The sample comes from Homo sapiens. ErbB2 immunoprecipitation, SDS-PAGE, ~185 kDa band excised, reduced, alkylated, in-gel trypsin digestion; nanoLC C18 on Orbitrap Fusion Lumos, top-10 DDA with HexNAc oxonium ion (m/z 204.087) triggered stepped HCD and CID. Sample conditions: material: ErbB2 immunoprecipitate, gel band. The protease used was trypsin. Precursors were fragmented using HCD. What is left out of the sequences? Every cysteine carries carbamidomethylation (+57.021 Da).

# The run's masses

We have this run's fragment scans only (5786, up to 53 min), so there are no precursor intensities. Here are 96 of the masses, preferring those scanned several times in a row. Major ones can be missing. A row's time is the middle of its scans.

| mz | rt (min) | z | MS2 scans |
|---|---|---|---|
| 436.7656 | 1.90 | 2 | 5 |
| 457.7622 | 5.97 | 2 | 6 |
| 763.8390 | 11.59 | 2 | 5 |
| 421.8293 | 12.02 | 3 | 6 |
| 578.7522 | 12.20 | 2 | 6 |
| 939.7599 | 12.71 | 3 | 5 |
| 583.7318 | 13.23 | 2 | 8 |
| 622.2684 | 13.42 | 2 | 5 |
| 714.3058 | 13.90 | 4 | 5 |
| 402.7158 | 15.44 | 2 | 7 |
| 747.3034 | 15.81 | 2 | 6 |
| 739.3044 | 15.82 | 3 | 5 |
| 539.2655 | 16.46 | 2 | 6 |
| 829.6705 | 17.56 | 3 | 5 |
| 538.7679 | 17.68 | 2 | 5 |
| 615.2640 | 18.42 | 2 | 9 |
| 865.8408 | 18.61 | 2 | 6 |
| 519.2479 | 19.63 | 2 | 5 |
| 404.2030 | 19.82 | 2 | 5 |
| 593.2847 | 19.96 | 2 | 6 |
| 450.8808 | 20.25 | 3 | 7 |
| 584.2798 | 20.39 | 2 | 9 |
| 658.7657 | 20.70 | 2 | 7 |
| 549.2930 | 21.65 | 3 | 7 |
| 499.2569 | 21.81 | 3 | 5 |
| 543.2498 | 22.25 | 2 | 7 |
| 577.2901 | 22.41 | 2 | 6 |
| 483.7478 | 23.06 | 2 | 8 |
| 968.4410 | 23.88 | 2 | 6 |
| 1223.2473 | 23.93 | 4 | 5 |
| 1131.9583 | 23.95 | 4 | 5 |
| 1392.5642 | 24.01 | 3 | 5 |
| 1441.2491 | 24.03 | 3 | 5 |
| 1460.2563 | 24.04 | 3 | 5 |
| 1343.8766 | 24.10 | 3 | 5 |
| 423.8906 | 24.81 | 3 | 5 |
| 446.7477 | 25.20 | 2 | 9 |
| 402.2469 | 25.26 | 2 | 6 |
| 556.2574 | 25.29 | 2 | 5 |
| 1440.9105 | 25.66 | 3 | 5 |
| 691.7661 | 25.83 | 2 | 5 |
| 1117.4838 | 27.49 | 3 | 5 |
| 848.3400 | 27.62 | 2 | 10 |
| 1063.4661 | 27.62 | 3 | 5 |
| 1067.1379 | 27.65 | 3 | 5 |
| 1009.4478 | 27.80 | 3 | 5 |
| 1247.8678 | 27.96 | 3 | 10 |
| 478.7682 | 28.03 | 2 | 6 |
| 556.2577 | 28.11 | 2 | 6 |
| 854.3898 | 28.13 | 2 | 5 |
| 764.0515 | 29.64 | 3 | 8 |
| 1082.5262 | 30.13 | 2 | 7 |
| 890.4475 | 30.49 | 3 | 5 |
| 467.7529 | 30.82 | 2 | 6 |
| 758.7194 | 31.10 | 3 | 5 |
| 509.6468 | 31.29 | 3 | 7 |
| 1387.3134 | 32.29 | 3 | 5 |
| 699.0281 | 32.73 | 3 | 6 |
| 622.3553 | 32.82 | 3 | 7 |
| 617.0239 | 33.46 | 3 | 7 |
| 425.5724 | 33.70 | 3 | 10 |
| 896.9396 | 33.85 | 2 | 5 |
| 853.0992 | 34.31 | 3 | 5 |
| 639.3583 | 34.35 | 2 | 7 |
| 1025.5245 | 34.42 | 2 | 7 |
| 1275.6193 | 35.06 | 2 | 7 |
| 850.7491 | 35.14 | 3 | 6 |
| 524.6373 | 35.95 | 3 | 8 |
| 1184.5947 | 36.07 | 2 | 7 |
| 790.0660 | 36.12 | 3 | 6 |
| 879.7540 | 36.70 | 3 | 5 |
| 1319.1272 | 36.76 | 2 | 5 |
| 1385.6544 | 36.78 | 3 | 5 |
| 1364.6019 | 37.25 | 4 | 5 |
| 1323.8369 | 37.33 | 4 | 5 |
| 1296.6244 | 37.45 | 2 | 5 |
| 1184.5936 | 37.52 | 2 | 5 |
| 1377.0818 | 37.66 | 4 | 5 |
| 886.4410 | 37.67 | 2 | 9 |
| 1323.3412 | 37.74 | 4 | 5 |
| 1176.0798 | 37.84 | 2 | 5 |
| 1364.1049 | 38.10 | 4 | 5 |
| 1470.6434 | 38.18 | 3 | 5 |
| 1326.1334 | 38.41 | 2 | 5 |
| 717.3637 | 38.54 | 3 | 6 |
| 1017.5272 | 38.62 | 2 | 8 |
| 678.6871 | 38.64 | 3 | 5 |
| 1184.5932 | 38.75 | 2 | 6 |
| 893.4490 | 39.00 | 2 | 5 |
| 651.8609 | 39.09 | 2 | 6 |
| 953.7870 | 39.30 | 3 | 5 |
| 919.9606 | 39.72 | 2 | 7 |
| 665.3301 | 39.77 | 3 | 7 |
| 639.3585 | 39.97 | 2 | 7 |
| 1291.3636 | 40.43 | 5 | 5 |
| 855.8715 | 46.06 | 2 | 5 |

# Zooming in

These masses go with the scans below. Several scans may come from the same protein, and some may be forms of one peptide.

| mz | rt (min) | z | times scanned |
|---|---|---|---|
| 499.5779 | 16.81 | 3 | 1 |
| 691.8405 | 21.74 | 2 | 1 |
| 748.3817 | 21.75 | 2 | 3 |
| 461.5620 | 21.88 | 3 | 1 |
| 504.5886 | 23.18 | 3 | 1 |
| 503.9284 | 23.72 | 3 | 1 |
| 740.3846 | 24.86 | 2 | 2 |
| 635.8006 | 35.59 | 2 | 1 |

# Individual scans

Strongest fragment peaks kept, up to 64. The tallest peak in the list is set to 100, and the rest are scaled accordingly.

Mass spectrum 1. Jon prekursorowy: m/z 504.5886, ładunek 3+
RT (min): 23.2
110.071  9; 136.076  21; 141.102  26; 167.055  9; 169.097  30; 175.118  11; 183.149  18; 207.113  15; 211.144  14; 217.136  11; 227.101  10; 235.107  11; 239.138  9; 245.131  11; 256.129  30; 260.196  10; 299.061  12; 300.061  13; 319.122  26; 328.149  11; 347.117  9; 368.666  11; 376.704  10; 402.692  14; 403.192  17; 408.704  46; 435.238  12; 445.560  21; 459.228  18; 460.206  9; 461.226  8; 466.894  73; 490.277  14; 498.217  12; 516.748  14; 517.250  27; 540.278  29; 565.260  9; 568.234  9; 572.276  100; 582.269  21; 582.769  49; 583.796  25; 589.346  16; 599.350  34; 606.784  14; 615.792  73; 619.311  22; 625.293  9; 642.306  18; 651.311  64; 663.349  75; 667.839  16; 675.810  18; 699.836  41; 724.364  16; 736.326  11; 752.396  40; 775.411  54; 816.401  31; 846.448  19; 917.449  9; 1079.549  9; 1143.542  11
Identified fragments: 110.071 [imm H] | 175.118 [y1] | 183.149 [a2] | 211.144 [b2] | 256.129 [int. PAS] | 328.149 [int. PET] | 376.704 [y6-CH4SO++] | 408.704 [y6++] | 435.238 [y3] | 459.228 [y7++] | 466.894 [y12+++] | 540.278 [y9-CH4SO++] | 572.276 [y9++] | 583.796 [y10-CH4SO++] | 599.350 [y5-CH4SO] | 606.784 [y10-H2O++] | 615.792 [y10++] | 619.311 [y11-CH4SO++] | 642.306 [y11-H2O++] | 651.311 [y11++] | 663.349 [y5] | 667.839 [y12-CH4SO++] | 699.836 [y12++] | 816.401 [y6] | 917.449 [y7] | 1079.549 [y9-CH4SO] | 1143.542 [y9]
Match: LPASPETH[+15.9949]LDM[+15.9949]LR
Reliability: very likely

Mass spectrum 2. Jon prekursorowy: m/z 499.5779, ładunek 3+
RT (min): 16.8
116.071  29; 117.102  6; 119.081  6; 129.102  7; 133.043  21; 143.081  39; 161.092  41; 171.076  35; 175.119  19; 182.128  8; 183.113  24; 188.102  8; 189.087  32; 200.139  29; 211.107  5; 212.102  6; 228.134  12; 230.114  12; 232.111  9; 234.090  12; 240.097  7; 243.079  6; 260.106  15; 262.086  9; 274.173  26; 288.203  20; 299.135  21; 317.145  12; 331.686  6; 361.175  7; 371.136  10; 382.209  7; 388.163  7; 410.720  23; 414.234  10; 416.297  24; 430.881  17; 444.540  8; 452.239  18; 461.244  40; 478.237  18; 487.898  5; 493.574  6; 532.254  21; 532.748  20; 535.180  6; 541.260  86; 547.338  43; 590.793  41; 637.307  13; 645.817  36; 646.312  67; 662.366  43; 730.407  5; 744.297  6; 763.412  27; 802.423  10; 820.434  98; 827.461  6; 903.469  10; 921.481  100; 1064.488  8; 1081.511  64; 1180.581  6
Identified fragments: 133.043 [imm C(cam)] | 161.092 [a2] | 171.076 [b2-H2O] | 175.119 [y1] | 189.087 [b2] | 200.139 [y3-NH3++] | 212.102 [int. TQ-H2O] | 228.134 [int. QV] | 230.114 [int. TQ] | 232.111 [int. VC-CO] | 234.090 [int. CT-CO] | 260.106 [int. VC] | 262.086 [int. CT] | 274.173 [y4++] | 288.203 [y2] | 299.135 [b3-H2O] | 317.145 [b3] | 331.686 [y5++] | 382.209 [y6++] | 388.163 [int. QVC] | 410.720 [y7++] | 416.297 [y3] | 452.239 [y8-H2O++] | 461.244 [y8++] | 493.574 [precursor-H2O+++] | 532.254 [y9-H2O++] | 532.748 [y9-NH3++] | 541.260 [y9++] | 547.338 [y4] | 590.793 [y10++] | 645.817 [y11-H2O++] | 646.312 [y11-NH3++] | 662.366 [y5] | 763.412 [y6] | 802.423 [y7-H2O] | 820.434 [y7] | 903.469 [y8-H2O] | 921.481 [y8] | 1064.488 [y9-NH3] | 1081.511 [y9] | 1180.581 [y10]
Match: STQVCTGTDMKLR
Reliability: near certain

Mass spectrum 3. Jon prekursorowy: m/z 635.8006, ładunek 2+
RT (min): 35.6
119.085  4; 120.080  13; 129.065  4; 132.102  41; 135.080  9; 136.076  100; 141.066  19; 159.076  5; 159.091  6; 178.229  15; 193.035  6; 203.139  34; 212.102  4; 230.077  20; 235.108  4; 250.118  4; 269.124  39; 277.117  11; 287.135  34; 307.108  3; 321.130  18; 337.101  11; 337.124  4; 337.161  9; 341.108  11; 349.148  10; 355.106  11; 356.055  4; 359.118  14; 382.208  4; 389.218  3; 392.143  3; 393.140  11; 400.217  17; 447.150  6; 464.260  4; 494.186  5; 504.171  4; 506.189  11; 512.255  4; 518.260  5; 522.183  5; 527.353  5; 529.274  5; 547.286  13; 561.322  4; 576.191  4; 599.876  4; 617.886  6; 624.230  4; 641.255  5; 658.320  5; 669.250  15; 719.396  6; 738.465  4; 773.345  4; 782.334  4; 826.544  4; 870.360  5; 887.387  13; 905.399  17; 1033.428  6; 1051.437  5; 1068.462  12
Identified fragments: 120.080 [imm F] | 132.102 [y1] | 136.076 [imm Y] | 141.066 [b2-H2O] | 159.076 [b2] | 203.139 [y2] | 230.077 [int. DN] | 235.108 [int. YA] | 269.124 [b3-H2O] | 277.117 [int. FE] | 287.135 [b3] | 341.108 [int. EDN-H2O] | 349.148 [int. NYA] | 359.118 [int. EDN] | 382.208 [b4-H2O] | 389.218 [int. QLF] | 392.143 [int. FED] | 393.140 [int. DNY] | 400.217 [b4] | 506.189 [int. FEDN] | 518.260 [int. QLFE] | 522.183 [int. EDNY] | 529.274 [b5-H2O] | 547.286 [b5] | 658.320 [b6-H2O] | 773.345 [b7-H2O] | 887.387 [b8-H2O] | 905.399 [b8] | 1051.437 [b9-NH3] | 1068.462 [b9]
Match: GTQLFEDNYAL
Reliability: near certain

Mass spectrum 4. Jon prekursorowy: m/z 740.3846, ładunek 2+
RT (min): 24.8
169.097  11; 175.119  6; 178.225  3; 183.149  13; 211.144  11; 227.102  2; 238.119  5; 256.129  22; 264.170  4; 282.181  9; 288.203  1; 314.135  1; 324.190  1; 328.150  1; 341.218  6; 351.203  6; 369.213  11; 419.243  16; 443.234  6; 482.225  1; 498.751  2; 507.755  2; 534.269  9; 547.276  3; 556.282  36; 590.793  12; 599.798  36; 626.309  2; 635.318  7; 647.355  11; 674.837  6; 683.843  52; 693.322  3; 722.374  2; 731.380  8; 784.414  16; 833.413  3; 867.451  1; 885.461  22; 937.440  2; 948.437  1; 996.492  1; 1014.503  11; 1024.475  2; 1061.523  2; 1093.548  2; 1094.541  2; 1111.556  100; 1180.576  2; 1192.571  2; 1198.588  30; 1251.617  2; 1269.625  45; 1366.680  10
Against scan 1, this peptide measures about 31.99 Da lighter. Recurring here: that scan's b2 and y1. Shifted by that mass, divided by the ion's charge: that scan's y6 to 784.414, y7 to 885.461, y7++ to 443.234, y9 to 1111.556, y9++ to 556.282.
Identified fragments: 169.097 [int. PA] | 175.119 [y1] | 183.149 [a2] | 211.144 [b2] | 227.102 [int. PE] | 238.119 [int. PAS-H2O] | 256.129 [int. PAS] | 264.170 [b3-H2O] | 282.181 [b3] | 288.203 [y2] | 314.135 [int. SPE] | 328.150 [int. PET] | 341.218 [a4] | 351.203 [b4-H2O] | 369.213 [b4] | 419.243 [y3] | 443.234 [y7++] | 482.225 [int. PASPE] | 498.751 [y8-H2O++] | 507.755 [y8++] | 534.269 [y4] | 547.276 [y9-H2O++] | 556.282 [y9++] | 590.793 [y10-H2O++] | 599.798 [y10++] | 626.309 [y11-H2O++] | 635.318 [y11++] | 647.355 [y5] | 674.837 [y12-H2O++] | 683.843 [y12++] | 693.322 [int. PETHLD] | 731.380 [precursor-H2O++] | 784.414 [y6] | 833.413 [b8] | 867.451 [y7-H2O] | 885.461 [y7] | 996.492 [y8-H2O] | 1014.503 [y8] | 1061.523 [b10] | 1093.548 [y9-H2O] | 1111.556 [y9] | 1180.576 [y10-H2O] | 1192.571 [b11] | 1198.588 [y10] | 1251.617 [y11-H2O] | 1269.625 [y11] | 1366.680 [y12]
Match: LPASPETHLDMLR
Reliability: near certain

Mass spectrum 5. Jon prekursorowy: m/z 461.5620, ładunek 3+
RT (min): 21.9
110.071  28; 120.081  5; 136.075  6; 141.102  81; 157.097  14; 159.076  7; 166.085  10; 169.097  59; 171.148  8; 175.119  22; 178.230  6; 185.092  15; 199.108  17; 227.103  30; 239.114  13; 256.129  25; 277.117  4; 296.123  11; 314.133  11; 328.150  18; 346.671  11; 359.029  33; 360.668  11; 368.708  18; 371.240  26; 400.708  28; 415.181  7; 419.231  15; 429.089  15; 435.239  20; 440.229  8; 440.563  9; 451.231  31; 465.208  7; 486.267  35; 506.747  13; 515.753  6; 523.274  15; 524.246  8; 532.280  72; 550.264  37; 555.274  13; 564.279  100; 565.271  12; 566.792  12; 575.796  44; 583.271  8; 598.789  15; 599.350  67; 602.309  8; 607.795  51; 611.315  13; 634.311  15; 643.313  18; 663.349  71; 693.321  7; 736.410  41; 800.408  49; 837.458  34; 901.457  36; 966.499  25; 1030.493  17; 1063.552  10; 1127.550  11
Relative to scan 1, this peptide measures about 129.08 Da lighter. The peaks in common include scan 1's y1, y3 and y5.
Identified fragments: 110.071 [imm H] | 141.102 [a2] | 157.097 [int. SP-CO] | 159.076 [int. AS] | 169.097 [b2] | 175.119 [y1] | 185.092 [int. SP] | 199.108 [int. PE-CO] | 227.103 [int. PE] | 239.114 [int. TH] | 256.129 [b3] | 296.123 [int. SPE-H2O] | 314.133 [int. SPE] | 328.150 [int. PET] | 360.668 [b7++] | 368.708 [y6-CH4SO++] | 371.240 [y3-CH4SO] | 400.708 [y6++] | 415.181 [int. SPET] | 419.231 [y7-CH4SO++] | 435.239 [y3] | 440.229 [precursor-CH4SO+++] | 440.563 [precursor-CH4SO+++ M+1] | 451.231 [y7++] | 465.208 [int. PETH] | 486.267 [y4-CH4SO] | 506.747 [y8-H2O++] | 515.753 [y8++] | 532.280 [y9-CH4SO++] | 550.264 [y4] | 555.274 [y9-H2O++] | 564.279 [y9++] | 575.796 [y10-CH4SO++] | 583.271 [b6] | 598.789 [y10-H2O++] | 599.350 [y5-CH4SO] | 607.795 [y10++] | 611.315 [y11-CH4SO++] | 634.311 [y11-H2O++] | 643.313 [y11++] | 663.349 [y5] | 693.321 [int. PETHLD] | 736.410 [y6-CH4SO] | 800.408 [y6] | 837.458 [y7-CH4SO] | 901.457 [y7] | 966.499 [y8-CH4SO] | 1030.493 [y8] | 1063.552 [y9-CH4SO] | 1127.550 [y9]
Match: PASPETHLDM[+15.9949]LR
Reliability: near certain

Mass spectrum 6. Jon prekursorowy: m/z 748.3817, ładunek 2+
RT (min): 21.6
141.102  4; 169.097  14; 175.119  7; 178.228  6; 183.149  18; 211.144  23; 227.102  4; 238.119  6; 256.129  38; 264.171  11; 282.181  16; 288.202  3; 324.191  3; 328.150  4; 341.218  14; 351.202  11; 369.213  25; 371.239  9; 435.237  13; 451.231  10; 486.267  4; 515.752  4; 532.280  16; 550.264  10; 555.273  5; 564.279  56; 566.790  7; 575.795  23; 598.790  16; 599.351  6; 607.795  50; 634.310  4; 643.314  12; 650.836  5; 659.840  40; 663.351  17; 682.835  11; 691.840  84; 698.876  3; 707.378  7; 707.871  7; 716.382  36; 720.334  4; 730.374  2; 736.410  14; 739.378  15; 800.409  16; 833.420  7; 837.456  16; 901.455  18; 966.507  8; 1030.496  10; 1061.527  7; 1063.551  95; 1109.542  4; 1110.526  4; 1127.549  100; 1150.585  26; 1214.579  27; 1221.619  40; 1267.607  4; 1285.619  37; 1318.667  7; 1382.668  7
Compared with scan 1, the neutral mass is about 16.00 Da lighter. Shared peaks include scan 1's b2, y1, y3 and y5. Moved by the same mass, divided by the ion's charge: scan 1's y6 to 800.409, y7 to 901.455, y7++ to 451.231, y9 to 1127.549, y9++ to 564.279.
Identified fragments: 141.102 [int. PA-CO] | 169.097 [int. PA] | 175.119 [y1] | 183.149 [a2] | 211.144 [b2] | 227.102 [int. PE] | 238.119 [int. PAS-H2O] | 256.129 [int. PAS] | 264.171 [b3-H2O] | 282.181 [b3] | 288.202 [y2] | 328.150 [int. PET] | 341.218 [a4] | 351.202 [b4-H2O] | 369.213 [b4] | 371.239 [y3-CH4SO] | 435.237 [y3] | 451.231 [y7++] | 486.267 [y4-CH4SO] | 515.752 [y8++] | 532.280 [y9-CH4SO++] | 550.264 [y4] | 555.273 [y9-H2O++] | 564.279 [y9++] | 575.795 [y10-CH4SO++] | 598.790 [y10-H2O++] | 599.351 [y5-CH4SO] | 607.795 [y10++] | 634.310 [y11-H2O++] | 643.314 [y11++] | 659.840 [y12-CH4SO++] | 663.351 [y5] | 682.835 [y12-H2O++] | 691.840 [y12++] | 716.382 [precursor-CH4SO++] | 736.410 [y6-CH4SO] | 739.378 [precursor-H2O++] | 800.409 [y6] | 833.420 [b8] | 837.456 [y7-CH4SO] | 901.455 [y7] | 1030.496 [y8] | 1061.527 [b10] | 1063.551 [y9-CH4SO] | 1109.542 [y9-H2O] | 1110.526 [y9-NH3] | 1127.549 [y9] | 1150.585 [y10-CH4SO] | 1214.579 [y10] | 1221.619 [y11-CH4SO] | 1267.607 [y11-H2O] | 1285.619 [y11] | 1318.667 [y12-CH4SO] | 1382.668 [y12]
Match: LPASPETHLDM[+15.9949]LR
Reliability: near certain

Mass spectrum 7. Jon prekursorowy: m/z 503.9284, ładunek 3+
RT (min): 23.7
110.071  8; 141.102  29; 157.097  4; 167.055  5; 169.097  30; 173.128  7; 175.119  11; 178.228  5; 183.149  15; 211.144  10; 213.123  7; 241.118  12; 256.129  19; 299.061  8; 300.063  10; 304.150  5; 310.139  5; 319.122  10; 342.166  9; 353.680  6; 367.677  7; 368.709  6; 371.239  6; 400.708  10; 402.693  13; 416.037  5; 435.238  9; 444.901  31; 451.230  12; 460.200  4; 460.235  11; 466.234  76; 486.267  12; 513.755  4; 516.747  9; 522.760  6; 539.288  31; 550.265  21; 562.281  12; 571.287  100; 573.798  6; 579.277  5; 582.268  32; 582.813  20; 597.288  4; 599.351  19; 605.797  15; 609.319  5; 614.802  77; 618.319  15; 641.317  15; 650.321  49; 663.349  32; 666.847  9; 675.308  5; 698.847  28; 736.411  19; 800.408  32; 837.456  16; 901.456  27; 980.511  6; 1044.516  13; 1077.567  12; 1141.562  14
Against scan 1, this peptide measures about 1.98 Da lighter. Shared peaks include that scan's b2, y1, y3 and y5. Shifted by that mass, divided by the ion's charge: scan 1's y9 to 1141.562, y9++ to 571.287, y10++ to 614.802, y11++ to 650.321, y12++ to 698.847.
Identified fragments: 110.071 [imm H] | 141.102 [int. PA-CO] | 169.097 [int. PA] | 175.119 [y1] | 183.149 [a2] | 211.144 [b2] | 213.123 [int. PE[+14.0157]-CO] | 241.118 [int. PE[+14.0157]] | 256.129 [int. PAS] | 342.166 [int. PE[+14.0157]T] | 368.709 [y6-CH4SO++] | 371.239 [y3-CH4SO] | 400.708 [y6++] | 435.238 [y3] | 451.230 [y7++] | 466.234 [y12+++] | 486.267 [y4-CH4SO] | 513.755 [y8-H2O++] | 522.760 [y8++] | 539.288 [y9-CH4SO++] | 550.265 [y4] | 562.281 [y9-H2O++] | 571.287 [y9++] | 597.288 [int. PASPE[+14.0157]T] | 599.351 [y5-CH4SO] | 605.797 [y10-H2O++] | 609.319 [b6] | 614.802 [y10++] | 618.319 [y11-CH4SO++] | 641.317 [y11-H2O++] | 650.321 [y11++] | 663.349 [y5] | 666.847 [y12-CH4SO++] | 698.847 [y12++] | 736.411 [y6-CH4SO] | 800.408 [y6] | 837.456 [y7-CH4SO] | 901.456 [y7] | 980.511 [y8-CH4SO] | 1044.516 [y8] | 1077.567 [y9-CH4SO] | 1141.562 [y9]
Match: LPASPE[+14.0157]THLDM[+15.9949]LR
Reliability: very likely

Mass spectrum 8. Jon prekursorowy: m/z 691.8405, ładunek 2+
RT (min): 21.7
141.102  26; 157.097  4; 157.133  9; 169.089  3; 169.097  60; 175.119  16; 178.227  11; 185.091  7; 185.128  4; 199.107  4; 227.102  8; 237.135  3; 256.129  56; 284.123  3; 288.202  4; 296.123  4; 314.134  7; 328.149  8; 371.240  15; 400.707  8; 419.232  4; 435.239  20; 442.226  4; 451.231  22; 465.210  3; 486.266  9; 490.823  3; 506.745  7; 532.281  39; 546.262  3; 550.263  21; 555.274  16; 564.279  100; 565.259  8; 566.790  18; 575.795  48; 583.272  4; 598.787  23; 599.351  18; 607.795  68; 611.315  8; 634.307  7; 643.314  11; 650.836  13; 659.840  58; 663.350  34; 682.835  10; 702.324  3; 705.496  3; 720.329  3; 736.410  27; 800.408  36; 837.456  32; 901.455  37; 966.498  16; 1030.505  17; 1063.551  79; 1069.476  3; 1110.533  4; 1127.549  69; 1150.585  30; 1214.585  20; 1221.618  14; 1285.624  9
Same neutral mass as scan 5, at another charge and at about the same time. The peaks in common include that scan's y6++, y7, y7++, y8, y9, y9++, y10++ and y11++.
Identified fragments: 141.102 [a2] | 157.097 [int. SP-CO] | 169.097 [b2] | 175.119 [y1] | 185.091 [int. SP] | 199.107 [int. PE-CO] | 227.102 [int. PE] | 256.129 [b3] | 288.202 [y2] | 296.123 [int. SPE-H2O] | 314.134 [int. SPE] | 328.149 [int. PET] | 371.240 [y3-CH4SO] | 400.707 [y6++] | 419.232 [y7-CH4SO++] | 435.239 [y3] | 442.226 [y7-H2O++] | 451.231 [y7++] | 465.210 [int. PETH] | 486.266 [y4-CH4SO] | 506.745 [y8-H2O++] | 532.281 [y9-CH4SO++] | 550.263 [y4] | 555.274 [y9-H2O++] | 564.279 [y9++] | 565.259 [b6-H2O] | 575.795 [y10-CH4SO++] | 583.272 [b6] | 598.787 [y10-H2O++] | 599.351 [y5-CH4SO] | 607.795 [y10++] | 611.315 [y11-CH4SO++] | 634.307 [y11-H2O++] | 643.314 [y11++] | 659.840 [precursor-CH4SO++] | 663.350 [y5] | 682.835 [precursor-H2O++] | 702.324 [b7-H2O] | 720.329 [b7] | 736.410 [y6-CH4SO] | 800.408 [y6] | 837.456 [y7-CH4SO] | 901.455 [y7] | 966.498 [y8-CH4SO] | 1030.505 [y8] | 1063.551 [y9-CH4SO] | 1110.533 [y9-NH3] | 1127.549 [y9] | 1150.585 [y10-CH4SO] | 1214.585 [y10] | 1221.618 [y11-CH4SO] | 1285.624 [y11]
Match: PASPETHLDM[+15.9949]LR
Reliability: near certain

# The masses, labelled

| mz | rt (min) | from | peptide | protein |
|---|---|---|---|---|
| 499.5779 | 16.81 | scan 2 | STQVCTGTDMKLR | ERBB2 |
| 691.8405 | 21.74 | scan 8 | PASPETHLDM[+15.9949]LR | ERBB2 |
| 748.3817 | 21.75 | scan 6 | LPASPETHLDM[+15.9949]LR | ERBB2 |
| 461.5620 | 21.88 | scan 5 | PASPETHLDM[+15.9949]LR | ERBB2 |
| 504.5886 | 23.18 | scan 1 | LPASPETH[+15.9949]LDM[+15.9949]LR | ERBB2 |
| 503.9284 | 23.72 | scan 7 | LPASPE[+14.0157]THLDM[+15.9949]LR | ERBB2 |
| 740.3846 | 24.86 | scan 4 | LPASPETHLDMLR | ERBB2 |
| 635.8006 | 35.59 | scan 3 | GTQLFEDNYAL | ERBB2 |

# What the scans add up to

- Scans 1, 2, 3, 4, 5, 6, 7 and 8: 4 peptides of Receptor tyrosine-protein kinase erbB-2 (ERBB2, P04626). These scans cover residues 22-47 and 104-114 of its 1255 residues.